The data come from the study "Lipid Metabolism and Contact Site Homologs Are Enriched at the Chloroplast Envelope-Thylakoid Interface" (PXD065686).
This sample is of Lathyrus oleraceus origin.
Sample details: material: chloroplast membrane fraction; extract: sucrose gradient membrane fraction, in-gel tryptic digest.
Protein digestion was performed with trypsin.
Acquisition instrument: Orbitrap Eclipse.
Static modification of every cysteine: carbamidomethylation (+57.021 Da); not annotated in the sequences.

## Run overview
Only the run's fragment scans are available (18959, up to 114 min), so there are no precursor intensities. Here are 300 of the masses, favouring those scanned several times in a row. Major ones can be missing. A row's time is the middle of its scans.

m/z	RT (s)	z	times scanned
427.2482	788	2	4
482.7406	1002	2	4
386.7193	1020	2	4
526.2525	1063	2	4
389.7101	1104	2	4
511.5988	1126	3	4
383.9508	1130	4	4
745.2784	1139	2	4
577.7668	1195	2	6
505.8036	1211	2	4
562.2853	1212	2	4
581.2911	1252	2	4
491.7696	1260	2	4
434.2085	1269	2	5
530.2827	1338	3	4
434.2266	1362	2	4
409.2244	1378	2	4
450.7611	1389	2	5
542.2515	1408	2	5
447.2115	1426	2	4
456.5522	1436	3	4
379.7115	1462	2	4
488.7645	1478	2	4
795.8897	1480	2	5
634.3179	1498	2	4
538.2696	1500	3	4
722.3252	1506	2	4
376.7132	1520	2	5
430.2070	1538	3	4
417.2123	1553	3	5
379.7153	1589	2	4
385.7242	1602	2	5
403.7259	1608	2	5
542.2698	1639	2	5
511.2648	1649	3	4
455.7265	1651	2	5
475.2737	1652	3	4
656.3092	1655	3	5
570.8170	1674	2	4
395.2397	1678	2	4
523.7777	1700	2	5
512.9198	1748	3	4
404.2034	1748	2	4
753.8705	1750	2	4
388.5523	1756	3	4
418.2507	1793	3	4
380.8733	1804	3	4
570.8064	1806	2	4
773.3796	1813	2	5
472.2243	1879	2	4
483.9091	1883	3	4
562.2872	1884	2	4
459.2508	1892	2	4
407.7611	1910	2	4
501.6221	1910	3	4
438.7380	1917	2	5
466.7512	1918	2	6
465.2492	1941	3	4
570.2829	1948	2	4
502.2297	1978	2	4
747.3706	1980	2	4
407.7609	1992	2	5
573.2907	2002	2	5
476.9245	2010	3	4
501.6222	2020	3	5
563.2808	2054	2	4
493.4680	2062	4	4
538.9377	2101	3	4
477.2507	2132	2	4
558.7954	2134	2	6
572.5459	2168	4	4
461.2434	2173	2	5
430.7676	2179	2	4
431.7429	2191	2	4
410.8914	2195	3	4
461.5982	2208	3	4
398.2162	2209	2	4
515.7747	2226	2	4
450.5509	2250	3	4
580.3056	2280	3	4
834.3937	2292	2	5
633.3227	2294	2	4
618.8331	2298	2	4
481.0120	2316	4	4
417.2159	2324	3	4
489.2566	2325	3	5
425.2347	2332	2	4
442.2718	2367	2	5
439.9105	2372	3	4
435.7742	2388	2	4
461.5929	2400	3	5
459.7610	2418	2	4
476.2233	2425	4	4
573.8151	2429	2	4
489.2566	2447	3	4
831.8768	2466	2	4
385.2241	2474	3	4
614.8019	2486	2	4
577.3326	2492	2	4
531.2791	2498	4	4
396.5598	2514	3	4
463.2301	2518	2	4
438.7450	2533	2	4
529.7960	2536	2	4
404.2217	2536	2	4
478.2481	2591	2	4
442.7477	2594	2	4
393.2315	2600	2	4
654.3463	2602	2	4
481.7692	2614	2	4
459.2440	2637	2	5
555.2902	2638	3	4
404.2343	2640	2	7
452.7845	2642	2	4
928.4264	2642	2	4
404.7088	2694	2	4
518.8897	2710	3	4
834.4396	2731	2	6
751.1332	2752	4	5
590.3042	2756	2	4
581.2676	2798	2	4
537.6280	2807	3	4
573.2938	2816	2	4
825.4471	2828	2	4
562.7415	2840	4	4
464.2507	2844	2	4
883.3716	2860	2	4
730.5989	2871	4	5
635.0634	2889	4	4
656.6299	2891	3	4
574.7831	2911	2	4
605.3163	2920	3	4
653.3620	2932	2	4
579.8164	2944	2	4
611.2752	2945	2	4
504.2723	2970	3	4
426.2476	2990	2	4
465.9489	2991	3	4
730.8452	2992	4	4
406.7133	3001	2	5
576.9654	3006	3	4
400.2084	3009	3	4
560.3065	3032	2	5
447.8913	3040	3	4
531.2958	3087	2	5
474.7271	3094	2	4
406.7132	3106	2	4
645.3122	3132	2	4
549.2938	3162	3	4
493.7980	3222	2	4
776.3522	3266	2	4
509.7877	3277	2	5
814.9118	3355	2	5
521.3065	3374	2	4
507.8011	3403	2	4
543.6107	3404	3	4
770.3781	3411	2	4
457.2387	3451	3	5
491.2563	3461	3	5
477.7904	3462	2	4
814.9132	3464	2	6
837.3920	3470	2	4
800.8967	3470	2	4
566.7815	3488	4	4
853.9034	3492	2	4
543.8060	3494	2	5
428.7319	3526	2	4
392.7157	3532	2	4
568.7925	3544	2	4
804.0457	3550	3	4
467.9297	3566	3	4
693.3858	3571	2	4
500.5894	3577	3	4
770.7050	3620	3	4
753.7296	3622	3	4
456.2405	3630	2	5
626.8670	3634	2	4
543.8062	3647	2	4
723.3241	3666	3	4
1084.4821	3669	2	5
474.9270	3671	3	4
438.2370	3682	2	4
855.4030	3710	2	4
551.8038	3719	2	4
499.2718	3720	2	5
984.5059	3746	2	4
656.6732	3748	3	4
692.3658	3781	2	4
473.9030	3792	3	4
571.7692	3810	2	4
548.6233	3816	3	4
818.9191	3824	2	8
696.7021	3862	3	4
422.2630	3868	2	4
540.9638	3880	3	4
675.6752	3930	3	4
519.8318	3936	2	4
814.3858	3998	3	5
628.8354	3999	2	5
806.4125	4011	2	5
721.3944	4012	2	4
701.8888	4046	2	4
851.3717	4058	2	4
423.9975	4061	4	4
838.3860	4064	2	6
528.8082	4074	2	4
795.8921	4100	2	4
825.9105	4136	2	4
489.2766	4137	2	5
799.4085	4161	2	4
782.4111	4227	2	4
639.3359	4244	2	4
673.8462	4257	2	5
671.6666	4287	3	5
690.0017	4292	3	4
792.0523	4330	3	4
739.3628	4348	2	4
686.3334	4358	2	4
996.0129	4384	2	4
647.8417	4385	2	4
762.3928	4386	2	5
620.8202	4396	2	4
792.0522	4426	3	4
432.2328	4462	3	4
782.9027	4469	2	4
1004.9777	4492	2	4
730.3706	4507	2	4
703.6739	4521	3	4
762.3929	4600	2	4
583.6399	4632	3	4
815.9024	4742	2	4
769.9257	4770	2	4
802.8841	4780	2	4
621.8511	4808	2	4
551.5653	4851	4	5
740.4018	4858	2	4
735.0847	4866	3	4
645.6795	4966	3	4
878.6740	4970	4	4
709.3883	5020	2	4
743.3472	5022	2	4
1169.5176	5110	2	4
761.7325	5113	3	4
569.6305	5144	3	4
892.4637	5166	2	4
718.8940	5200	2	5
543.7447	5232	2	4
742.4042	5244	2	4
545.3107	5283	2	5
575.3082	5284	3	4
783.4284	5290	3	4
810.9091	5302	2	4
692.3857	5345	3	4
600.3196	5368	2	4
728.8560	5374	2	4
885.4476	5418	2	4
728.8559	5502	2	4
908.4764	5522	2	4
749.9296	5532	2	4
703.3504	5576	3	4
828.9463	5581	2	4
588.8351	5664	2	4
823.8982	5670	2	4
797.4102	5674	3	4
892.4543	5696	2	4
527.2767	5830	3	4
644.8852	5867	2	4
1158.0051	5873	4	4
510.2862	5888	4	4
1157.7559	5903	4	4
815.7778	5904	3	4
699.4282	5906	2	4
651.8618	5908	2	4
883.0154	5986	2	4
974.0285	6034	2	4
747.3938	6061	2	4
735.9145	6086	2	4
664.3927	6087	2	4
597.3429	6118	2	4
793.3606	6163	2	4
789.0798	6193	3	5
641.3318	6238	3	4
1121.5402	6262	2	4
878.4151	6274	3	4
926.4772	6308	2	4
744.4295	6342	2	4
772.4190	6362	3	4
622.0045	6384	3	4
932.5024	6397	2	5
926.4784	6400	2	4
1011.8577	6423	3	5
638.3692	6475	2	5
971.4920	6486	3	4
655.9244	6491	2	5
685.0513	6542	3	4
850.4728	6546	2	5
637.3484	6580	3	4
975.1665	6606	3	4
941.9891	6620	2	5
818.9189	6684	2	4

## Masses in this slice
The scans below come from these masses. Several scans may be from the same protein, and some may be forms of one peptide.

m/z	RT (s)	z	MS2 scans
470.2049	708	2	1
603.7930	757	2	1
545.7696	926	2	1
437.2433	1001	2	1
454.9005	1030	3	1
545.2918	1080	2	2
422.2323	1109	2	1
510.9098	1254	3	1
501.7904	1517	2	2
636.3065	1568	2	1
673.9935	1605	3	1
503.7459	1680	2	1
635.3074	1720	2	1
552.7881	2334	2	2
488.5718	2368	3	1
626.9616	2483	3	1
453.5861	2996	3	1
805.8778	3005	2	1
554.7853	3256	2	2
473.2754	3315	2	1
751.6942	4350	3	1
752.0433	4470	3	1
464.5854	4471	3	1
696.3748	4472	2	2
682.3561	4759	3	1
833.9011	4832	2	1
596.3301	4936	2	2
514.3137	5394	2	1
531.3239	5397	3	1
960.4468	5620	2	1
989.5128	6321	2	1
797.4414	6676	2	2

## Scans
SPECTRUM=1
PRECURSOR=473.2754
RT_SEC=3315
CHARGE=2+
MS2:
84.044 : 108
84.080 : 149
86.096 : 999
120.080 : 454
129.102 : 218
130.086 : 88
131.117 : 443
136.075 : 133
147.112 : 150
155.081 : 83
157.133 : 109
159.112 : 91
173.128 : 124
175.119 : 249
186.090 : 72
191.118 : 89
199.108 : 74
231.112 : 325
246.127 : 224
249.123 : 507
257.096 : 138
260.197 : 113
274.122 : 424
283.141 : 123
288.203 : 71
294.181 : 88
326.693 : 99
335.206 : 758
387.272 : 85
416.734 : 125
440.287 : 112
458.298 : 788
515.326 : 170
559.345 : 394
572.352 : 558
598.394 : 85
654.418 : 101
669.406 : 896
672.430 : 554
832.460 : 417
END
Assigned peaks:
147.112  y1 +K
260.197  y2 +L
458.298  y4 +PT
559.345  y5 +T
672.430  y6 +L
832.460  y7 +C
416.734  y7++
274.122  b2 +LC
129.102  y1-H2O
130.086  y1-NH3
440.287  y4-H2O
654.418  y6-H2O
246.127  a2
199.108  int(TP)
84.080  imm K-NH3
86.096  imm L/I
Candidate sequences:
- LCLTPTLK	very strong
Source protein: Uncharacterized protein (KIW84_074511, A0A9D4VT16)

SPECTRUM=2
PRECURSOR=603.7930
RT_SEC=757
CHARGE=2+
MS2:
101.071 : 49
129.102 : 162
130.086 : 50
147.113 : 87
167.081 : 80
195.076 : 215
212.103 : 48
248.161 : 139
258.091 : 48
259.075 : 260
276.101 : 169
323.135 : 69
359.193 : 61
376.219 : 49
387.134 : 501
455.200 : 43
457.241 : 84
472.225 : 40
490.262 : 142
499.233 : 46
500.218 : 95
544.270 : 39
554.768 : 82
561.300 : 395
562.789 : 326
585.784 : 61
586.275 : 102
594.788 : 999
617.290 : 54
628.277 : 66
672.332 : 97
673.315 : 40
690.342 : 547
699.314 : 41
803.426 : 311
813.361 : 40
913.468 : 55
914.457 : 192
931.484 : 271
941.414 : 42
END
Assigned peaks:
147.113  y1 +K
248.161  y2 +T
376.219  y3 +Q
490.262  y4 +N
561.300  y5 +A
690.342  y6 +E
803.426  y7 +L
931.484  y8 +Q
276.101  b2 +QM[Oxidation]
129.102  y1-H2O
130.086  y1-NH3
359.193  y3-NH3
544.270  y5-NH3
672.332  y6-H2O
673.315  y6-NH3
913.468  y8-H2O
914.457  y8-NH3
457.241  y8-H2O++
212.103  b2-CH4SO
258.091  b2-H2O
259.075  b2-NH3
387.134  b3-NH3
499.233  b4-H2O
500.218  b4-NH3
628.277  b5-H2O
699.314  b6-H2O
813.361  b7-H2O
941.414  b8-H2O
101.071  a1
594.788  precursor-H2O++
Candidate sequences:
- QM[Oxidation]QLEANQTK	very strong
Source protein: Protein chup1 (KIW84_022918, A0A9D4YBM3)

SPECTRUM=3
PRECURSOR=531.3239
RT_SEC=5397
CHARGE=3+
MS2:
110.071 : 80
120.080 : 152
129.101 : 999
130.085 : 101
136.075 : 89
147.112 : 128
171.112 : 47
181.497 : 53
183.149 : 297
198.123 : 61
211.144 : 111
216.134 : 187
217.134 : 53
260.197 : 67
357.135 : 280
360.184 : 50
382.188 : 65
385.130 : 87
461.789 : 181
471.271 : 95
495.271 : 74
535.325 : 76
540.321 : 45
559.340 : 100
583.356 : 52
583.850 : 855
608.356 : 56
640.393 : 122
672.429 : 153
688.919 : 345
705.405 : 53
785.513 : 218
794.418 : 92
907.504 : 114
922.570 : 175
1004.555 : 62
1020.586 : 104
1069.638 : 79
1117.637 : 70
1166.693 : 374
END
Assigned peaks:
147.112  y1 +K
260.197  y2 +I
559.340  y5 +GEL
672.429  y6 +I
785.513  y7 +L
922.570  y8 +H
461.789  y8++
1069.638  y9 +F
535.325  y9++
1166.693  y10 +P
583.850  y10++
640.393  y11++ +L
688.919  y12++ +P
216.134  b2 +SK
129.101  y1-H2O
130.085  y1-NH3
198.123  b2-H2O
171.112  int(IG)
183.149  int(PL-CO)
211.144  int(PL)
382.188  int(PFH)
495.271  int(LPFH)
608.356  int(PFHLI)
705.405  int(PLPFHL)
110.071  imm H
120.080  imm F
Candidate sequences:
- SKPLPFHLIGELIK	very strong
Source protein: Omega-3 fatty acid desaturase (KIW84_076713, A0A9D4VX86)

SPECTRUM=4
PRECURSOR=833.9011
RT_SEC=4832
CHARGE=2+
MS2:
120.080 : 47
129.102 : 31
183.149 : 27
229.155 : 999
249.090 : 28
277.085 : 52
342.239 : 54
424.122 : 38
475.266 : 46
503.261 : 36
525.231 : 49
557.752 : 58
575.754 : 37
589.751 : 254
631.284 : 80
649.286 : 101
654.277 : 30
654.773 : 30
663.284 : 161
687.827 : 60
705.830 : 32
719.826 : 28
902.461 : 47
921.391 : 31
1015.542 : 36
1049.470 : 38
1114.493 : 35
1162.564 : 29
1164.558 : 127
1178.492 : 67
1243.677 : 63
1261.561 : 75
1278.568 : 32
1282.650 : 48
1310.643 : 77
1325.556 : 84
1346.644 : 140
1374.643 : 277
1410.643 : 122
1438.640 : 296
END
Assigned peaks:
229.155  y2 +PL
342.239  y3 +L
1243.677  y11
277.085  b2 +M[Oxidation]E
424.122  b3 +M[Oxidation]
921.391  b8
525.231  b9++ +Q
1178.492  b10 +E
589.751  b10++
1325.556  b11 +F
663.284  b11++
1438.640  b12 +L
719.826  b12++
1114.493  b10-CH4SO
1261.561  b11-CH4SO
654.277  b11-H2O++
654.773  b11-NH3++
1374.643  b12-CH4SO
249.090  a2
1410.643  a12
120.080  imm F
Candidate sequences:
- M[Oxidation]EM[Oxidation]GGNLRQEFLPL	very strong
Source protein: ABC transporter I member 11 (KIW84_035469, A0A9D4Y1D5)

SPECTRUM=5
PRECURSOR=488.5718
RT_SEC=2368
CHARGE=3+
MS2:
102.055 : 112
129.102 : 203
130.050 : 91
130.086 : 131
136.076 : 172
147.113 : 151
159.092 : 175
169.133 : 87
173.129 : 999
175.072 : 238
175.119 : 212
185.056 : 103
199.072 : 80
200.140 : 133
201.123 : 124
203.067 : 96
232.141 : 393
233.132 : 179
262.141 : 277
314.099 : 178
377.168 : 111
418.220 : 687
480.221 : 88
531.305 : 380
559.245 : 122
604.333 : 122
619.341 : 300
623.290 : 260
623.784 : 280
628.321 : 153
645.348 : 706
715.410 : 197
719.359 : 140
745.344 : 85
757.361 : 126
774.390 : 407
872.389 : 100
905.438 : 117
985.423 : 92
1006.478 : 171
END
Assigned peaks:
147.113  y1 +K
262.141  y2 +D
377.168  y3 +D
604.333  y5 +KV
719.359  y6 +D
905.438  y7 +W
1006.478  y8 +T
201.123  b2 +SI
745.344  b6
129.102  y1-H2O
130.086  y1-NH3
623.290  y10-H2O++
623.784  y10-NH3++
173.129  a2
102.055  imm E
159.092  imm W
Candidate sequences:
- SIQETWDKVDDK	very strong
Source protein: Cyanobacterial aminoacyl-tRNA synthetase CAAD domain-containing protein (KIW84_045588, A0A9D4XJG1)
Another precursor seems to contribute: DSENLWGR [z=2] - y1 175.119, b2 203.067, y2 232.141, y3 418.220, y4 531.305, y5 645.348, y6 774.390

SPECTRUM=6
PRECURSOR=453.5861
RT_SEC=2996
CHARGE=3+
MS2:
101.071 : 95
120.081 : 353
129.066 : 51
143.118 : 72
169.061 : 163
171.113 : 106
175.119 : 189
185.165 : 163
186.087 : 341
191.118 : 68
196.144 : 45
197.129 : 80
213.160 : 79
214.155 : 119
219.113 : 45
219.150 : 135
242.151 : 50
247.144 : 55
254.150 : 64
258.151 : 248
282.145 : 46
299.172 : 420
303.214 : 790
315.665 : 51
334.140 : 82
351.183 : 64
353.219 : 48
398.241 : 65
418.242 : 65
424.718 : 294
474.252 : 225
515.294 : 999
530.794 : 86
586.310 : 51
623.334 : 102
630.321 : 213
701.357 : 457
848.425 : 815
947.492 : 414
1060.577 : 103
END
Assigned peaks:
175.119  y1 +R
303.214  y2 +K
418.242  y3 +D
515.294  y4 +P
258.151  y4++
630.321  y5 +D
315.665  y5++
701.357  y6 +A
351.183  y6++
848.425  y7 +F
424.718  y7++
947.492  y8 +V
474.252  y8++
1060.577  y9 +I
530.794  y9++
623.334  y11++ +GQ
171.113  b2 +LG
299.172  b3 +Q
586.310  y10-NH3++
282.145  b3-NH3
143.118  a2
185.165  int(IV-CO)
186.087  int(GQ)
191.118  int(FA-CO)
213.160  int(IV)
214.155  int(QI-CO)
219.113  int(FA)
219.150  int(VF-CO)
242.151  int(QI)
247.144  int(VF)
334.140  int(FAD)
398.241  int(GQIV)
101.071  imm Q
120.081  imm F
Candidate sequences:
- LGQIVFADPDKR	very strong
Source protein: Dephospho-CoA kinase (KIW84_031001, A0A9D4XTV7)

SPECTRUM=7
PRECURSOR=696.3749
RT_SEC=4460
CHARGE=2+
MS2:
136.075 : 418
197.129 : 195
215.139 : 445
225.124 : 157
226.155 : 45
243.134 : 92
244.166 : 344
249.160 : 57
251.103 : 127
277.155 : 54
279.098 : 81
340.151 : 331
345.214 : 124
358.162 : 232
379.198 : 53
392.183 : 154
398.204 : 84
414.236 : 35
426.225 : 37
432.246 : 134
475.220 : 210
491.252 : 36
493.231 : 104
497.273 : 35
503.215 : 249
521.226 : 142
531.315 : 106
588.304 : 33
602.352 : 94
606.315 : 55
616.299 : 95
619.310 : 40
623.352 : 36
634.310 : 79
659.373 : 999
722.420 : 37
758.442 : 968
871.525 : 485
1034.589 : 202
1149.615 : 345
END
Assigned peaks:
244.166  y2 +PK
345.214  y3 +T
432.246  y4 +S
531.315  y5 +V
602.352  y6 +A
659.373  y7 +G
758.442  y8 +V
871.525  y9 +L
1034.589  y10 +Y
1149.615  y11 +D
243.134  b2 +EL
358.162  b3 +D
521.226  b4 +Y
634.310  b5 +L
226.155  y2-H2O
414.236  y4-H2O
225.124  b2-H2O
340.151  b3-H2O
503.215  b4-H2O
616.299  b5-H2O
215.139  a2
493.231  a4
606.315  a5
249.160  int(YL-CO)
251.103  int(DY-CO)
277.155  int(YL)
279.098  int(DY)
392.183  int(LDY)
491.252  int(DYLV)
136.075  imm Y
Candidate sequences:
- ELDYLVGAVSTPK	very strong
Source protein: Phosphoglycerate kinase (KIW84_010283, A0A9D5B9J8)

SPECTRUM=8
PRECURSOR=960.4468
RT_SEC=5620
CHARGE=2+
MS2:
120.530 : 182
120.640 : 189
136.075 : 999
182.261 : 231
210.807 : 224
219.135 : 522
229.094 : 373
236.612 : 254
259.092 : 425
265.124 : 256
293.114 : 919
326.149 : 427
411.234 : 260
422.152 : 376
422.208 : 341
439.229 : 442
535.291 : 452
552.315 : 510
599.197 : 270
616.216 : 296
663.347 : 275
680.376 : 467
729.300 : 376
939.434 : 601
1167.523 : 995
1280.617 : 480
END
Assigned peaks:
219.135  y2 +SL
229.094  b2 +NN
326.149  b3 +P
439.229  b4 +L
552.315  b5 +L
680.376  b6 +Q
1167.523  b10
1280.617  b11 +I
422.208  b4-NH3
535.291  b5-NH3
663.347  b6-NH3
411.234  a4
259.092  int(EE)
293.114  int(YE)
136.075  imm Y
Candidate sequences:
- NNPLLQQDEDIYEESL	very strong
Source protein: DNA repair protein recA homolog 1, chloroplastic (KIW84_044152, A0A9D5AQ07)

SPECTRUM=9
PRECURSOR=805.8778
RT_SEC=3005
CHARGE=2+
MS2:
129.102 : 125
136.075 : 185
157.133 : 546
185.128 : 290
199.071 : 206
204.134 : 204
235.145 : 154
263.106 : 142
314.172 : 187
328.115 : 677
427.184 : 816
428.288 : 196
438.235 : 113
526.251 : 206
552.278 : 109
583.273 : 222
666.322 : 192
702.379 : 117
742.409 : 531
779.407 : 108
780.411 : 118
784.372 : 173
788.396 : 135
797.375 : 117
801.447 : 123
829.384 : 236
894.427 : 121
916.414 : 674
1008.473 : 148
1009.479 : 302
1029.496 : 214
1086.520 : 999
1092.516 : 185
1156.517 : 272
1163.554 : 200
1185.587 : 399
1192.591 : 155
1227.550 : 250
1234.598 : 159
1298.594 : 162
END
Assigned peaks:
204.134  y2 +GK
438.235  y4 +SF
552.278  y5 +N
666.322  y6 +N
779.407  y7 +I
894.427  y8 +D
1008.473  y9 +N
185.128  b2 +AL
314.172  b3 +E
129.102  y1-H2O
157.133  a2
Candidate sequences:
- ALEAAM[Oxidation]NDINNSFGK	very strong
Source protein: DNA repair protein recA homolog 1, chloroplastic (KIW84_044152, A0A9D5AQ07)

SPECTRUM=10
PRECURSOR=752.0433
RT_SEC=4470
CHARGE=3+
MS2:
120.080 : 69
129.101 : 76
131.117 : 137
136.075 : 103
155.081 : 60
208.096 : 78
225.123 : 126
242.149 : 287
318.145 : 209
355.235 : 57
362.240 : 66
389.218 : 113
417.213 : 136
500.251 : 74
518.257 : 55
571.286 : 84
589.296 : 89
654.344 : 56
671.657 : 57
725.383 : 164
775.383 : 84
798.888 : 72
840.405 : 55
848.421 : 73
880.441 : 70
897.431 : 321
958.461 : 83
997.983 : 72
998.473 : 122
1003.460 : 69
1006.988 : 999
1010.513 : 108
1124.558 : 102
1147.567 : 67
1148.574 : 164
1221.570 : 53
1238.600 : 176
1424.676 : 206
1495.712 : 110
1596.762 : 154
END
Assigned peaks:
362.240  y3 +SKK
654.344  y5 +YE
725.383  y6 +A
840.405  y7 +D
897.431  y8 +G
1010.513  y9 +L
1124.558  y10 +N
1238.600  y11 +N
1424.676  y12 +W
1495.712  y13 +A
1596.762  y14 +T
798.888  y14++
848.421  y15++ +V
958.461  y17++ +GY
1006.988  y18++ +P
671.657  y18+++
242.149  b2 +IQ
129.101  y1-H2O
1221.570  y11-NH3
997.983  y18-H2O++
998.473  y18-NH3++
225.123  b2-NH3
155.081  int(PG)
318.145  int(PGY)
417.213  int(PGYV)
518.257  int(PGYVT)
589.296  int(PGYVTA)
136.075  imm Y
Candidate sequences:
- IQPGYVTAWNNLGDAYESKK	very strong
Source protein: Tetratricopeptide repeat domain-containing protein pyg7 (KIW84_065046, A0A9D5A6Y0)

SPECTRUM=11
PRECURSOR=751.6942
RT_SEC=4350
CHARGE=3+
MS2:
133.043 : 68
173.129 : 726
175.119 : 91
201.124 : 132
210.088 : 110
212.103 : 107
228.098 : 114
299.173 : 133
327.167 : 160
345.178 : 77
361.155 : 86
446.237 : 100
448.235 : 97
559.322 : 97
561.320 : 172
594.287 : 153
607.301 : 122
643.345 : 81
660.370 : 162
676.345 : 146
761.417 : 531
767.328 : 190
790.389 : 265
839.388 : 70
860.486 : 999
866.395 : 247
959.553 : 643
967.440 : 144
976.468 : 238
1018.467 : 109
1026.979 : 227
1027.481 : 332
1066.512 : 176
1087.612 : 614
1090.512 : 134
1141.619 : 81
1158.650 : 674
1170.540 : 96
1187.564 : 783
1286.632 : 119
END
Assigned peaks:
175.119  y1 +R
448.235  y3 +CL
561.320  y4 +I
676.345  y5 +D
790.389  y6 +N
976.468  y7 +W
1090.512  y8 +N
1187.564  y9 +P
594.287  y9++
1286.632  y10 +V
1026.979  y16++
201.124  b2 +TV
361.155  b3 +C
839.388  b7
967.440  b8 +Q
1066.512  b9 +V
1170.540  y9-NH3
1018.467  y16-NH3++
173.129  a2
212.103  int(PN)
133.043  imm C(cam)
1027.481  y16++ 13C
Candidate sequences:
- TVCVNQHQVPNWNDICLR	very strong
Source protein: Thionin-like protein (KIW84_075611, A0A9D4VUF7)

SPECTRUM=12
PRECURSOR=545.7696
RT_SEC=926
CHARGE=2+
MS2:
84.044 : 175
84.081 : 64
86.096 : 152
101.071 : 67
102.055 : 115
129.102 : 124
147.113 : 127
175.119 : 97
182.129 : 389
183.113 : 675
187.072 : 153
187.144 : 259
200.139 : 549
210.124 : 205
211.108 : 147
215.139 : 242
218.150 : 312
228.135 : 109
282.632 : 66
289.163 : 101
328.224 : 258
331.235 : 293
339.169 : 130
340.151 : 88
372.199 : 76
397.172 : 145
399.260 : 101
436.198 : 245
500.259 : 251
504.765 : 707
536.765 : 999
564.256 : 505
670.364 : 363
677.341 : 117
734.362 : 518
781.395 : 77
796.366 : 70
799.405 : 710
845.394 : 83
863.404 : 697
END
Assigned peaks:
175.119  y1 +R
289.163  y2 +N
436.198  y3 +M[Oxidation]
564.256  y4 +Q
282.632  y4++
677.341  y5 +L
734.362  y6 +G
863.404  y7 +E
228.135  b2 +QV
372.199  y3-CH4SO
500.259  y4-CH4SO
670.364  y6-CH4SO
799.405  y7-CH4SO
845.394  y7-H2O
210.124  b2-H2O
211.108  b2-NH3
340.151  b3-NH3
397.172  b4-NH3
101.071  a1
200.139  a2
536.765  precursor-H2O++
187.072  int(EG)
84.044  imm E-H2O
86.096  imm L/I
102.055  imm E
Candidate sequences:
- QVEGLQM[Oxidation]NR	very strong
Source protein: Protein chup1 (KIW84_022918, A0A9D4YBM3)

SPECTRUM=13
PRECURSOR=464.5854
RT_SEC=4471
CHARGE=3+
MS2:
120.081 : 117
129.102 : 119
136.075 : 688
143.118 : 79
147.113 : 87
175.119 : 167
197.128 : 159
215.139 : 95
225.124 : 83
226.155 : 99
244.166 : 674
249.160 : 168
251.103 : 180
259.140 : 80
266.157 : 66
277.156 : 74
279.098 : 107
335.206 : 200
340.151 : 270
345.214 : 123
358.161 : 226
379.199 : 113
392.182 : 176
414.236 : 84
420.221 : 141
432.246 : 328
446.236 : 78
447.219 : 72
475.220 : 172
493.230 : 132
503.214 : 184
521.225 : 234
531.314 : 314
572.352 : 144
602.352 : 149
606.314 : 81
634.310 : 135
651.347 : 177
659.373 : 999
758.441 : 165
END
The same neutral mass as scan 7, in a different charge state and at about the same time. The peaks in common include scan 7's b5, y2, y3, y4, y5, y6, y7 and y8.
Assigned peaks:
147.113  y1 +K
244.166  y2 +P
345.214  y3 +T
432.246  y4 +S
531.314  y5 +V
602.352  y6 +A
659.373  y7 +G
758.441  y8 +V
358.161  b3 +ELD
521.225  b4 +Y
634.310  b5 +L
129.102  y1-H2O
226.155  y2-H2O
414.236  y4-H2O
225.124  b2-H2O
340.151  b3-H2O
503.214  b4-H2O
215.139  a2
493.230  a4
606.314  a5
249.160  int(YL-CO)
251.103  int(DY-CO)
277.156  int(YL)
279.098  int(DY)
392.182  int(LDY)
136.075  imm Y
Candidate sequences:
- ELDYLVGAVSTPK	very strong
Source protein: Phosphoglycerate kinase (KIW84_010283, A0A9D5B9J8)

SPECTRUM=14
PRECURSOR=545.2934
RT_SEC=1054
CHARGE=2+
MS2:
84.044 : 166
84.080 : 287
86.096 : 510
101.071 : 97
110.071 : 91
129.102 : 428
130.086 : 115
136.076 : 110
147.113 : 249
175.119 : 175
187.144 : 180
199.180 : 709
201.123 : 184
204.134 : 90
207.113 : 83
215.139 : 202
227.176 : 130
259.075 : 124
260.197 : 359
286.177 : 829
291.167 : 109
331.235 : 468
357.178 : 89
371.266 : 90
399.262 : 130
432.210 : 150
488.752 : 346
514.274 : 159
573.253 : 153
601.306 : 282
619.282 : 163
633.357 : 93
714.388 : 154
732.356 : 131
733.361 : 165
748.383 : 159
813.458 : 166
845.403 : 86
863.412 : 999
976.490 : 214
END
Assigned peaks:
147.113  y1 +K
204.134  y2 +G
291.167  y3 +S
633.357  y6 +DKV
748.383  y7 +D
863.412  y8 +D
432.210  y8++
976.490  y9 +L
488.752  y9++
227.176  b2 +LL
129.102  y1-H2O
130.086  y1-NH3
845.403  y8-H2O
199.180  a2
84.080  imm K-NH3
86.096  imm L/I
Candidate sequences:
- LLDDDKVSGK	very strong
Source protein: Aldehyde dehydrogenase (KIW84_061168, A0A9D4W286)
Another precursor seems to contribute: EM[Oxidation]VISPQNR [z=2] - y1 175.119, y4 514.274, y5 601.306, y6 714.388, y7 813.458

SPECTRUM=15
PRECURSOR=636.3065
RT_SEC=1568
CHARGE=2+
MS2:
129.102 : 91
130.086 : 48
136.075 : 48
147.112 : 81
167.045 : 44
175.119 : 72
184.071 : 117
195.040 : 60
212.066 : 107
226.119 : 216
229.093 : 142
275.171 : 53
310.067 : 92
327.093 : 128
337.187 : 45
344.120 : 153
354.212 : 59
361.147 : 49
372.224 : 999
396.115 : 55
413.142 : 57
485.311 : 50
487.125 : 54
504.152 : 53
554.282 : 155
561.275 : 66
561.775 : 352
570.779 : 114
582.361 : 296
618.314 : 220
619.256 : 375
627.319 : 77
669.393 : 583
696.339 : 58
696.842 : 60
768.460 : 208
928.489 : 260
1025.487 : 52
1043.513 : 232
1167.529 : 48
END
Assigned peaks:
147.112  y1 +K
275.171  y2 +Q
372.224  y3 +P
485.311  y4 +L
582.361  y5 +P
669.393  y6 +S
768.460  y7 +V
928.489  y8 +C
1043.513  y9 +D
229.093  b2 +NN
344.120  b3 +D
504.152  b4 +C
129.102  y1-H2O
130.086  y1-NH3
354.212  y3-H2O
212.066  b2-NH3
327.093  b3-NH3
487.125  b4-NH3
226.119  int(PQ)
Candidate sequences:
- NNDCVSPLPQK	very strong
Source protein: Uncharacterized protein (KIW84_074511, A0A9D4VT16)

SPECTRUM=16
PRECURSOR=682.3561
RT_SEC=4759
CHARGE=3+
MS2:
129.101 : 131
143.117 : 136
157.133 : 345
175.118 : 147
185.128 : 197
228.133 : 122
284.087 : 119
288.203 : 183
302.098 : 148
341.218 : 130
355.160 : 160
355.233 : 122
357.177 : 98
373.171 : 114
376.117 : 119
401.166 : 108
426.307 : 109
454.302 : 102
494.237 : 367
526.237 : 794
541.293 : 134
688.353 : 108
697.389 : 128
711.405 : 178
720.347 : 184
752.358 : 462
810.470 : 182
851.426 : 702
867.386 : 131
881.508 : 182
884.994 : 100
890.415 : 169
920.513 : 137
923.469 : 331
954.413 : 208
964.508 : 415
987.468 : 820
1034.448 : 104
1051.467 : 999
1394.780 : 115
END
Assigned peaks:
175.118  y1 +R
720.347  y6
867.386  y7 +M[Oxidation]
954.413  y8 +S
1051.467  y9 +P
526.237  y9++
185.128  b2 +AL
355.233  b4 +LG
454.302  b5 +V
711.405  b8 +AEG
810.470  b9 +V
881.508  b10 +A
890.415  y8-CH4SO
987.468  y9-CH4SO
1034.448  y9-NH3
494.237  y9-CH4SO++
752.358  y14-NH3++
157.133  a2
426.307  a5
228.133  int(GVA)
341.218  int(LGVA)
357.177  int(GVAE)
Candidate sequences:
- ALLGVAEGVALPSM[Oxidation]NNM[Oxidation]VAR	very strong
Source protein: Anion transporter 4 (KIW84_021909, A0A9D4YAD3)

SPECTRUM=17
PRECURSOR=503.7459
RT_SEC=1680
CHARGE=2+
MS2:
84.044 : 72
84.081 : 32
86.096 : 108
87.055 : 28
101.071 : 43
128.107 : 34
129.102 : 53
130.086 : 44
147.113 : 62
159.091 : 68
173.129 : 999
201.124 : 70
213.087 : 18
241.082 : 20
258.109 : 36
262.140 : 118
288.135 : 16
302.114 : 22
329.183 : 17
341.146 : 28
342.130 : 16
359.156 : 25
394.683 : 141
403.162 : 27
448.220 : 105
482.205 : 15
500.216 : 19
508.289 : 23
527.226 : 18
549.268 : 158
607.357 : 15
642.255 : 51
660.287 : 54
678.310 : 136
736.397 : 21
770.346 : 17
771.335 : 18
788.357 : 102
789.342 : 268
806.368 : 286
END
Compared with scan 5, the neutral mass is about 457.22 Da lighter. Recurring here: that scan's b2, y1 and y2. Shifted by that mass: scan 5's y7 to 448.220 (y3 here), y8 to 549.268 (y4 here).
Assigned peaks:
147.113  y1 +K
262.140  y2 +D
448.220  y3 +W
549.268  y4 +T
678.310  y5 +E
806.368  y6 +Q
201.124  b2 +SI
329.183  b3 +Q
129.102  y1-H2O
130.086  y1-NH3
788.357  y6-H2O
789.342  y6-NH3
394.683  y6-H2O++
173.129  a2
258.109  int(QE)
288.135  int(TW)
302.114  int(WD)
341.146  int(QET-H2O)
359.156  int(QET)
403.162  int(TWD)
84.044  imm E-H2O
84.081  imm K-NH3
86.096  imm L/I
101.071  imm Q
159.091  imm W
Candidate sequences:
- SIQETWDK	very strong
Source protein: Cyanobacterial aminoacyl-tRNA synthetase CAAD domain-containing protein (KIW84_045588, A0A9D4XJG1)

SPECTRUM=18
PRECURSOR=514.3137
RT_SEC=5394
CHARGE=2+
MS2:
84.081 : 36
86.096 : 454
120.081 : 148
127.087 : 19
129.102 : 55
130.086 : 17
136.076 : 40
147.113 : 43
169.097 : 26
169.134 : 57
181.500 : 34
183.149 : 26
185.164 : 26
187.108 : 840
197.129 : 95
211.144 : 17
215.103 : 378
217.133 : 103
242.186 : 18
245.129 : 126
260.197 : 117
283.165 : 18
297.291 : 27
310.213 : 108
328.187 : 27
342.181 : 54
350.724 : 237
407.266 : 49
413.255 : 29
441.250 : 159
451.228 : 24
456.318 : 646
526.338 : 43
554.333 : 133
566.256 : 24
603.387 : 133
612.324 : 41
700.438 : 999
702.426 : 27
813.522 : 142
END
Assigned peaks:
147.113  y1 +K
260.197  y2 +L
456.318  y4 +PV
603.387  y5 +F
700.438  y6 +P
350.724  y6++
813.522  y7 +I
407.266  y7++
215.103  b2 +DV
328.187  b3 +I
129.102  y1-H2O
130.086  y1-NH3
242.186  y2-H2O
187.108  a2
169.134  int(PV-CO)
183.149  int(IP-CO)
197.129  int(PV)
211.144  int(IP)
217.133  int(PF-CO)
245.129  int(PF)
310.213  int(VIP)
342.181  int(PFP)
441.250  int(PFPV)
554.333  int(PFPVL)
84.081  imm K-NH3
86.096  imm L/I
120.081  imm F
Candidate sequences:
- DVIPFPVLK	very strong
Source protein: Lysine--tRNA ligase (KIW84_046315, A0A9D5AY10)

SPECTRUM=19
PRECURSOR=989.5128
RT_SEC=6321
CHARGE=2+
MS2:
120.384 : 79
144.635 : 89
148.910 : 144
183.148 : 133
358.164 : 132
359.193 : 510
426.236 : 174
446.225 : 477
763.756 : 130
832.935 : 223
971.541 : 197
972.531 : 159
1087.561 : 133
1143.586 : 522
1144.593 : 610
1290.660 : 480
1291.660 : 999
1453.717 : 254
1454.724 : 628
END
Assigned peaks:
359.193  y3 +PDK
446.225  y4 +S
971.541  y9
1143.586  y11 +GD
1290.660  y12 +F
1453.717  y13 +Y
1144.593  y11 13C
Candidate sequences:
- VTGGPLYFGDGLELLSPDK	strong
Source protein: Calcium-dependent phosphotriesterase superfamily protein (KIW84_064410, A0A9D4WA56)

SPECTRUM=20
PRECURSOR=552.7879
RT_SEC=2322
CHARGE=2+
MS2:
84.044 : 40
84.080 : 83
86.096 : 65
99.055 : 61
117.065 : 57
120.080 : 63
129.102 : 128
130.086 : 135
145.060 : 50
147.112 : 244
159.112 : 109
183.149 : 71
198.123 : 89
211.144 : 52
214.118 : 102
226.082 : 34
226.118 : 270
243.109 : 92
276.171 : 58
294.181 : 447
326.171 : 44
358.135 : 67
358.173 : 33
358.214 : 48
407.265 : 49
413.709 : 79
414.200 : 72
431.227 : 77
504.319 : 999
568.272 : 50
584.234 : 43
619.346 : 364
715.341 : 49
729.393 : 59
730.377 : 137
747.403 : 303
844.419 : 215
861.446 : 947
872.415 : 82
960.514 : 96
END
Assigned peaks: -
Candidate sequences: not identified

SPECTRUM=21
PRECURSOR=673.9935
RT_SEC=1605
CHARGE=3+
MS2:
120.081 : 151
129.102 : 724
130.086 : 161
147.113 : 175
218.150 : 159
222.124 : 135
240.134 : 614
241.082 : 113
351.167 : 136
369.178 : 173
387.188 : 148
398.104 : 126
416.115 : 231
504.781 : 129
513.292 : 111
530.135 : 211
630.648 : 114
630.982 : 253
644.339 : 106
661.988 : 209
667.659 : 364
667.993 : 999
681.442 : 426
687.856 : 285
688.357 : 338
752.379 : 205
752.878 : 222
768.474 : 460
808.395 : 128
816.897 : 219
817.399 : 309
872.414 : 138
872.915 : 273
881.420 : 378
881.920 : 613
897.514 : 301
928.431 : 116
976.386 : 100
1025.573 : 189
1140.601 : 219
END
Assigned peaks: -
Candidate sequences: not identified
Part of the spectrum fits: EKEEESFDQESPRPIAK [z=3] - y1 147.113, y2 218.150, b3 387.188, y6 681.442, y7 768.474, y8 897.514, y9 1025.573, y10 1140.601

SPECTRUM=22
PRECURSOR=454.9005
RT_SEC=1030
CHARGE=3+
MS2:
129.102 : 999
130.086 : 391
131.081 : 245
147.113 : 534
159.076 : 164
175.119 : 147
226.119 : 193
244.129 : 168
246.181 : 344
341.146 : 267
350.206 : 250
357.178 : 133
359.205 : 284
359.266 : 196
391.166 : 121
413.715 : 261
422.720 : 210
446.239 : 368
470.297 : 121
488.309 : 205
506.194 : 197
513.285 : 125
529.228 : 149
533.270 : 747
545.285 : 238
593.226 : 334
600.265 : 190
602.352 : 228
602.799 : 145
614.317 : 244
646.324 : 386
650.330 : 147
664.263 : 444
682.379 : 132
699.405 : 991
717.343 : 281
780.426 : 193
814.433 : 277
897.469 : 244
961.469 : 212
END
Assigned peaks:
175.119  y1 +R
359.205  y3 +PS
446.239  y4 +S
533.270  y5 +S
717.343  b7
Candidate sequences:
- LKDDSSALSSPSR	strong
Source protein: Protein chup1 (KIW84_022918, A0A9D4YBM3)
Another precursor seems to contribute: ASDKM[Oxidation]DPNELVK [z=3] - y1 147.113, b2 159.076, y2 246.181, y3 359.266, y4 488.309, y5 602.352, b6 664.263, y6 699.405, y7 814.433, y8 961.469

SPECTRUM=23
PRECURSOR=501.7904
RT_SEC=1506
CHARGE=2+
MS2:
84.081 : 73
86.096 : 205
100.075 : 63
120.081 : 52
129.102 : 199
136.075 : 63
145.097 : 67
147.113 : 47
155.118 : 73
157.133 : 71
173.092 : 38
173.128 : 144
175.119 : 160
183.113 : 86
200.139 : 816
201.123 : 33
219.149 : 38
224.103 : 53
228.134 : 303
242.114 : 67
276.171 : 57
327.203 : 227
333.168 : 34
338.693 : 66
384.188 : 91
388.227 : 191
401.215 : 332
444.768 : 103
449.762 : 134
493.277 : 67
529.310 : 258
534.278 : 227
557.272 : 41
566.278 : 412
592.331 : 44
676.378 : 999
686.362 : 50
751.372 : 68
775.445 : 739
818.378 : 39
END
Assigned peaks:
175.119  y1 +R
401.215  y3 +PE
529.310  y4 +K
676.378  y5 +F
338.693  y5++
775.445  y6 +V
388.227  y6++
444.768  y7++ +L
228.134  b2 +NL
327.203  b3 +V
384.188  y3-NH3
200.139  a2
493.277  precursor-NH3++
276.171  int(FK)
84.081  imm K-NH3
86.096  imm L/I
120.081  imm F
Candidate sequences:
- NLVFKPER	very strong
Source protein: Cyanobacterial aminoacyl-tRNA synthetase CAAD domain-containing protein (KIW84_045588, A0A9D4XJG1)

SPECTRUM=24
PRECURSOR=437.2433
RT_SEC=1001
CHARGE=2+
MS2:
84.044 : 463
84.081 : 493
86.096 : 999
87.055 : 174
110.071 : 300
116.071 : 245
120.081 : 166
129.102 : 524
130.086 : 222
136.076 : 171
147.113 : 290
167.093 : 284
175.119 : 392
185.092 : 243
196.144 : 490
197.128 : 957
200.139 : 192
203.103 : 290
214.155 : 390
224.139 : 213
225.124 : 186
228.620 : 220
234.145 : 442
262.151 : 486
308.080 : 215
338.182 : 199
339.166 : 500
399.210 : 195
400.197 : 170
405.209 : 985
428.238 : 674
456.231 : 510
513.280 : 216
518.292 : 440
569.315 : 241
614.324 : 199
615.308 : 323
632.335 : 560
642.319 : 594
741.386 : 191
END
Assigned peaks:
147.113  y1 +K
234.145  y2 +S
405.209  y4 +GN
518.292  y5 +L
632.335  y6 +N
129.102  y1-H2O
130.086  y1-NH3
614.324  y6-H2O
615.308  y6-NH3
224.139  b2-H2O
225.124  b2-NH3
338.182  b3-H2O
339.166  b3-NH3
214.155  a2
428.238  precursor-H2O++
84.044  imm Q-NH3
84.081  imm K-NH3
86.096  imm L/I
87.055  imm N
Candidate sequences:
- QLNLGNSK	very strong
Source protein: Protein chup1 (KIW84_022918, A0A9D4YBM3)

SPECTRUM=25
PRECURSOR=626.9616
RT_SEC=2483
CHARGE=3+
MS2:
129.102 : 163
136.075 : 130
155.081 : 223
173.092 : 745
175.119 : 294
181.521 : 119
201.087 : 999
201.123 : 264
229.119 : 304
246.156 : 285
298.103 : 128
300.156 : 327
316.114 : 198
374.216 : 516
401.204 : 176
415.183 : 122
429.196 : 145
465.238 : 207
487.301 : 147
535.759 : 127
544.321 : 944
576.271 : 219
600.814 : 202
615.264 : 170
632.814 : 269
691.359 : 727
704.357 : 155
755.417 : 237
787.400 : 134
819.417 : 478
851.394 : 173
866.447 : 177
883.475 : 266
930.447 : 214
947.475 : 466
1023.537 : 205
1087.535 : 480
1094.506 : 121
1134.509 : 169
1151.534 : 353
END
Assigned peaks:
175.119  y1 +R
246.156  y2 +A
374.216  y3 +Q
487.301  y4 +L
544.321  y5 +G
691.359  y6 +M[Oxidation]
819.417  y7 +Q
947.475  y8 +Q
1094.506  y9 +M[Oxidation]
1151.534  y10 +G
576.271  y10++
632.814  y11++ +I
201.087  b2 +AE
300.156  b3 +V
429.196  b4 +E
615.264  b6 +GE
755.417  y7-CH4SO
883.475  y8-CH4SO
930.447  y8-NH3
1087.535  y10-CH4SO
1134.509  y10-NH3
600.814  y11-CH4SO++
173.092  a2
401.204  a4
201.123  int(EV-CO)
229.119  int(EV)
298.103  int(EGE-H2O)
316.114  int(EGE)
415.183  int(EVEG)
Candidate sequences:
- AEVEGEIGM[Oxidation]QQM[Oxidation]GLQAR	very strong
Source protein: DNA repair protein recA homolog 1, chloroplastic (KIW84_044152, A0A9D5AQ07)

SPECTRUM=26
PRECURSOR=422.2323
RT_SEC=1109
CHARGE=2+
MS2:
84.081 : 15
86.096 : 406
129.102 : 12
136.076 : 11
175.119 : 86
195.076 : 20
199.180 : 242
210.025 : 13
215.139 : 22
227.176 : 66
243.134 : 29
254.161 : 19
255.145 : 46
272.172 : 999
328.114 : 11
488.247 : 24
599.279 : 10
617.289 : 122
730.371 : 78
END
Assigned peaks:
175.119  y1 +R
272.172  y2 +P
488.247  y4 +TD
617.289  y5 +E
730.371  y6 +L
227.176  b2 +IL
254.161  y2-H2O
255.145  y2-NH3
599.279  y5-H2O
199.180  a2
215.139  int(LE-CO)
243.134  int(LE)
86.096  imm L/I
Candidate sequences:
- ILETDPR	very strong
Source protein: Chloroplast lumen common family protein (KIW84_052083, A0A9D4WP59)

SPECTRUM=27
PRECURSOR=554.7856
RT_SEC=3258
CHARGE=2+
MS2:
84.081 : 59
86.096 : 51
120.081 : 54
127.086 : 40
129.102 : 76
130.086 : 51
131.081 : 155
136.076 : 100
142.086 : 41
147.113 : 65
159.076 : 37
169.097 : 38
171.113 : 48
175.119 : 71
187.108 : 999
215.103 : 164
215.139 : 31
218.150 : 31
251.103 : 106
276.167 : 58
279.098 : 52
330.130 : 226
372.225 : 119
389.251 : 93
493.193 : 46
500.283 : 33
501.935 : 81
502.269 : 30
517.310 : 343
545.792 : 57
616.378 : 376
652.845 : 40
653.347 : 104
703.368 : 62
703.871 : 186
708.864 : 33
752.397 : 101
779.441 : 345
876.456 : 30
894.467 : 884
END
Assigned peaks:
175.119  y1 +R
276.167  y2 +T
389.251  y3 +L
517.310  y4 +Q
616.378  y5 +V
779.441  y6 +Y
894.467  y7 +D
215.103  b2 +DV
330.130  b3 +D
493.193  b4 +Y
372.225  y3-NH3
500.283  y4-NH3
876.456  y7-H2O
187.108  a2
215.139  int(LT)
251.103  int(DY-CO)
279.098  int(DY)
86.096  imm L/I
136.076  imm Y
Candidate sequences:
- DVDYVQLTR	very strong
Source protein: Embryo defective 2759 (KIW84_053394, A0A9D5AIR1)

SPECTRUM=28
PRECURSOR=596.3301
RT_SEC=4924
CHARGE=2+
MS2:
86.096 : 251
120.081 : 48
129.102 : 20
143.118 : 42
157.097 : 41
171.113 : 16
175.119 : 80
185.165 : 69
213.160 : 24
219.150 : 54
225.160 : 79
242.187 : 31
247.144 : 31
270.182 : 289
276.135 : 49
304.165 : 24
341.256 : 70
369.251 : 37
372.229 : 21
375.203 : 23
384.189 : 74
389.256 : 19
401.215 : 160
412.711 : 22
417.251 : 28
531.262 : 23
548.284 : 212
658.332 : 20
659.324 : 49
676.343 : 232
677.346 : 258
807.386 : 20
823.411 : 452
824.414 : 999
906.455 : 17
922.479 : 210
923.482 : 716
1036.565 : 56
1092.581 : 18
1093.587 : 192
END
Assigned peaks:
175.119  y1 +R
304.165  y2 +E
401.215  y3 +P
548.284  y4 +F
676.343  y5 +Q
823.411  y6 +F
922.479  y7 +V
1092.581  y9 +GI
157.097  b2 +VG
270.182  b3 +I
369.251  b4 +V
384.189  y3-NH3
531.262  y4-NH3
658.332  y5-H2O
129.102  a2
242.187  a3
341.256  a4
143.118  int(GI-CO)
171.113  int(GI)
185.165  int(IV-CO)
213.160  int(IV)
219.150  int(VF-CO)
247.144  int(VF)
276.135  int(FQ)
375.203  int(VFQ)
417.251  int(GIVF)
86.096  imm L/I
120.081  imm F
Candidate sequences:
- VGIVFQFPER	very strong
Source protein: ABC transporter I member 11 (KIW84_035469, A0A9D4Y1D5)

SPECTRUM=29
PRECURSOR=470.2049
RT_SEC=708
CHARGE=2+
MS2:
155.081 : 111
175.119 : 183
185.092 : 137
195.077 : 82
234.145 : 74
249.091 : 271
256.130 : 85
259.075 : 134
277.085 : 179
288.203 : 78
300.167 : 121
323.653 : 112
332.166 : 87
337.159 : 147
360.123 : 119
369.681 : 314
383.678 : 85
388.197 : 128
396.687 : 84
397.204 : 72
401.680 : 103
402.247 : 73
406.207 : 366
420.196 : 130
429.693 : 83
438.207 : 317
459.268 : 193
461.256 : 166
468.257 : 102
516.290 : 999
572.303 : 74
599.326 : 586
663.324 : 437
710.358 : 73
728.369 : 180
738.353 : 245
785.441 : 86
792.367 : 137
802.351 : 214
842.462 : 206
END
Assigned peaks:
175.119  y1 +R
288.203  y2 +L
402.247  y3 +N
459.268  y4 +G
516.290  y5 +G
663.324  y6 +M[Oxidation]
332.166  y6++
792.367  y7 +E
396.687  y7++
277.085  b2 +M[Oxidation]E
599.326  y6-CH4SO
300.167  y6-CH4SO++
323.653  y6-NH3++
728.369  y7-CH4SO
259.075  b2-H2O
360.123  b3-CH4SO
249.091  a2
438.207  precursor-CH4SO++
Candidate sequences:
- M[Oxidation]EM[Oxidation]GGNLR	very strong
Source protein: ABC transporter I member 11 (KIW84_035469, A0A9D4Y1D5)

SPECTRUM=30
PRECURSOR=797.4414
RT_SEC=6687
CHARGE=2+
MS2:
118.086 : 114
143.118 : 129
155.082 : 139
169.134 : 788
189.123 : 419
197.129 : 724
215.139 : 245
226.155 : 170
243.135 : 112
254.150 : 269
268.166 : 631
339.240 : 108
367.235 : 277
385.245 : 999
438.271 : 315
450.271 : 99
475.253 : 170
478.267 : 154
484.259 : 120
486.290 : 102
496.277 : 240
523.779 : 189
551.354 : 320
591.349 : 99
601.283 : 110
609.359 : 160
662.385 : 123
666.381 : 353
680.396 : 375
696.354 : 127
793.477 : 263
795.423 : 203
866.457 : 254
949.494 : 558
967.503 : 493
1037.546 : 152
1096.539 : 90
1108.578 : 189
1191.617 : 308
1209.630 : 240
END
Assigned peaks:
118.086  y1 +V
189.123  y2 +A
385.245  y4 +PV
486.290  y5 +T
243.135  b2 +EL
496.277  b5 +PGV
609.359  b6 +L
680.396  b7 +A
793.477  b8 +L
1037.546  b10 +DE
1108.578  b11 +A
1209.630  b12 +T
367.235  y4-H2O
967.503  y10-H2O
478.267  b5-H2O
591.349  b6-H2O
662.385  b7-H2O
1191.617  b12-H2O
215.139  a2
155.082  int(PG)
169.134  int(PV-CO)
197.129  int(PV)
254.150  int(PGV)
268.166  int(LPG)
438.271  int(PGVLA)
551.354  int(PGVLAL)
Candidate sequences:
- ELPGVLALDEATPVAV	very strong
Source protein: Phosphoglycerate kinase (KIW84_010283, A0A9D5B9J8)

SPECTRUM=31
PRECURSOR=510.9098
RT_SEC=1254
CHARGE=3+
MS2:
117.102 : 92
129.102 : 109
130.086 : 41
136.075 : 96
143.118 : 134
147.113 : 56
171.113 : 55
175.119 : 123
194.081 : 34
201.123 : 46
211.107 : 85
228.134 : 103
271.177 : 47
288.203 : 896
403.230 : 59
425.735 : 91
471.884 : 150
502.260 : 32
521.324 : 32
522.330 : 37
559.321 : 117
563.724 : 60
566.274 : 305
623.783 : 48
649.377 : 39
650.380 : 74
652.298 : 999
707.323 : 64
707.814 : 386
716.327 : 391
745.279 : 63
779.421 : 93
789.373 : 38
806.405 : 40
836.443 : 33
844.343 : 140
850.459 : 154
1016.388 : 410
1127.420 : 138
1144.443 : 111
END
Assigned peaks:
175.119  y1 +R
288.203  y2 +L
403.230  y3 +D
559.321  y5 +GV
789.373  y7 +DD
566.274  y10++ +GER
623.783  y11++ +D
652.298  y12++ +G
716.327  y13++ +Q
228.134  b2 +VQ
271.177  y2-NH3
707.323  y13-H2O++
707.814  y13-NH3++
211.107  b2-NH3
Candidate sequences:
- VQGDGERDDGVDLR	very strong
Source protein: PRC-barrel-like protein (KIW84_033905, A0A9D4XYW6)

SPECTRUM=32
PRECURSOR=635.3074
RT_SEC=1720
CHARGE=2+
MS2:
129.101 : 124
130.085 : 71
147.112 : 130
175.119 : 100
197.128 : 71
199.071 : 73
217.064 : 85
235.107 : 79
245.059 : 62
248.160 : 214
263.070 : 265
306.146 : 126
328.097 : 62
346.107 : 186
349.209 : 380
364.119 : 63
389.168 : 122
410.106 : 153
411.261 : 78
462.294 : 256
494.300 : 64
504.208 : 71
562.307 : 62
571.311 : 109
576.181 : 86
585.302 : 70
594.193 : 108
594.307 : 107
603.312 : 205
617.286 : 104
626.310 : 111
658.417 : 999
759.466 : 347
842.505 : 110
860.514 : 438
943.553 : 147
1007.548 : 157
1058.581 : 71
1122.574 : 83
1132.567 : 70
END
Assigned peaks:
147.112  y1 +K
248.160  y2 +T
349.209  y3 +T
462.294  y4 +L
658.417  y6 +PV
759.466  y7 +T
860.514  y8 +T
1007.548  y9 +M[Oxidation]
1122.574  y10 +D
263.070  b2 +M[Oxidation]D
410.106  b3 +M[Oxidation]
129.101  y1-H2O
130.085  y1-NH3
842.505  y8-H2O
943.553  y9-CH4SO
1058.581  y10-CH4SO
199.071  b2-CH4SO
245.059  b2-H2O
346.107  b3-CH4SO
594.193  b5-H2O
603.312  precursor-CH4SO++
626.310  precursor-H2O++
197.128  int(PV)
364.119  int(DM[Oxidation]T)
411.261  int(TPVL)
Candidate sequences:
- M[Oxidation]DM[Oxidation]TTPVLTTK	very strong
Source protein: Heme-binding-like protein At3g10130, chloroplastic (KIW84_031328, A0A9D4XRL3)

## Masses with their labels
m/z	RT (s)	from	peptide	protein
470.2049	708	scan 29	M[Oxidation]EM[Oxidation]GGNLR	ABC transporter I member 11 (A0A9D4Y1D5)
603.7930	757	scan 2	QM[Oxidation]QLEANQTK	Protein chup1 (A0A9D4YBM3)
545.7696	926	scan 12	QVEGLQM[Oxidation]NR	Protein chup1 (A0A9D4YBM3)
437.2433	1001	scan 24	QLNLGNSK	Protein chup1 (A0A9D4YBM3)
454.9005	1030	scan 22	LKDDSSALSSPSR	Protein chup1 (A0A9D4YBM3)
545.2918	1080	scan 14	LLDDDKVSGK	Aldehyde dehydrogenase (A0A9D4W286)
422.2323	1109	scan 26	ILETDPR	Chloroplast lumen common family protein (A0A9D4WP59)
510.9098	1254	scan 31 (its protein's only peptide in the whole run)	VQGDGERDDGVDLR	PRC-barrel-like protein (A0A9D4XYW6) (rests on one peptide)
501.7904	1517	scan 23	NLVFKPER	Cyanobacterial aminoacyl-tRNA synthetase CAAD domain-containing protein (A0A9D4XJG1)
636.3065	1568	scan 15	NNDCVSPLPQK	Uncharacterized protein (A0A9D4VT16)
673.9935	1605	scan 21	no label	-
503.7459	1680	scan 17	SIQETWDK	Cyanobacterial aminoacyl-tRNA synthetase CAAD domain-containing protein (A0A9D4XJG1)
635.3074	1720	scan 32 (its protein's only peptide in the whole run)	M[Oxidation]DM[Oxidation]TTPVLTTK	Heme-binding-like protein At3g10130, chloroplastic (A0A9D4XRL3) (rests on one peptide)
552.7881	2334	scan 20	no label	-
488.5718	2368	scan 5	SIQETWDKVDDK	Cyanobacterial aminoacyl-tRNA synthetase CAAD domain-containing protein (A0A9D4XJG1)
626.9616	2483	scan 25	AEVEGEIGM[Oxidation]QQM[Oxidation]GLQAR	DNA repair protein recA homolog 1, chloroplastic (A0A9D5AQ07)
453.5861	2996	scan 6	LGQIVFADPDKR	Dephospho-CoA kinase (A0A9D4XTV7)
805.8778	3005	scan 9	ALEAAM[Oxidation]NDINNSFGK	DNA repair protein recA homolog 1, chloroplastic (A0A9D5AQ07)
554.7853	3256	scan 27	DVDYVQLTR	Embryo defective 2759 (A0A9D5AIR1)
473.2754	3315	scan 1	LCLTPTLK	Uncharacterized protein (A0A9D4VT16)
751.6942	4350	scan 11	TVCVNQHQVPNWNDICLR	Thionin-like protein (A0A9D4VUF7)
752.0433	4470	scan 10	IQPGYVTAWNNLGDAYESKK	Tetratricopeptide repeat domain-containing protein pyg7 (A0A9D5A6Y0)
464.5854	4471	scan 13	ELDYLVGAVSTPK	Phosphoglycerate kinase (A0A9D5B9J8)
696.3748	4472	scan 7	ELDYLVGAVSTPK	Phosphoglycerate kinase (A0A9D5B9J8)
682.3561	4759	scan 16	ALLGVAEGVALPSM[Oxidation]NNM[Oxidation]VAR	Anion transporter 4 (A0A9D4YAD3)
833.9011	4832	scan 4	M[Oxidation]EM[Oxidation]GGNLRQEFLPL	ABC transporter I member 11 (A0A9D4Y1D5)
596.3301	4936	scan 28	VGIVFQFPER	ABC transporter I member 11 (A0A9D4Y1D5)
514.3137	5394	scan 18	DVIPFPVLK	Lysine--tRNA ligase (A0A9D5AY10)
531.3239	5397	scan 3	SKPLPFHLIGELIK	Omega-3 fatty acid desaturase (A0A9D4VX86)
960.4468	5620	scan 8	NNPLLQQDEDIYEESL	DNA repair protein recA homolog 1, chloroplastic (A0A9D5AQ07)
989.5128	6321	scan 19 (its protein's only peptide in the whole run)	VTGGPLYFGDGLELLSPDK	Calcium-dependent phosphotriesterase superfamily protein (A0A9D4WA56) (rests on one peptide)
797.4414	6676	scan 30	ELPGVLALDEATPVAV	Phosphoglycerate kinase (A0A9D5B9J8)

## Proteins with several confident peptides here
- Scans 1 and 15: 2 peptides of Uncharacterized protein (KIW84_074511, A0A9D4VT16). These scans cover residues 146-156 and 295-302 of its 322 residues.
- Scans 2, 12, 22 and 24: 4 peptides of Protein chup1 (KIW84_022918, A0A9D4YBM3). These scans cover residues 20-27, 222-231, 332-340 and 453-465 of its 988 residues.
- Scans 4, 28 and 29: 3 peptides of ABC transporter I member 11 (KIW84_035469, A0A9D4Y1D5). These scans cover residues 147-156 and 280-293 of its 293 residues.
- Scans 5, 17 and 23: 3 peptides of Cyanobacterial aminoacyl-tRNA synthetase CAAD domain-containing protein (KIW84_045588, A0A9D4XJG1). These scans cover residues 82-93 and 142-149 of its 167 residues.
- Scans 7, 13 and 30: 2 peptides of Phosphoglycerate kinase (KIW84_010283, A0A9D5B9J8). These scans cover residues 253-265 and 465-480 of its 480 residues.
- Scans 8, 9 and 25: 3 peptides of DNA repair protein recA homolog 1, chloroplastic (KIW84_044152, A0A9D5AQ07). These scans cover residues 67-81, 210-226 and 400-415 of its 415 residues.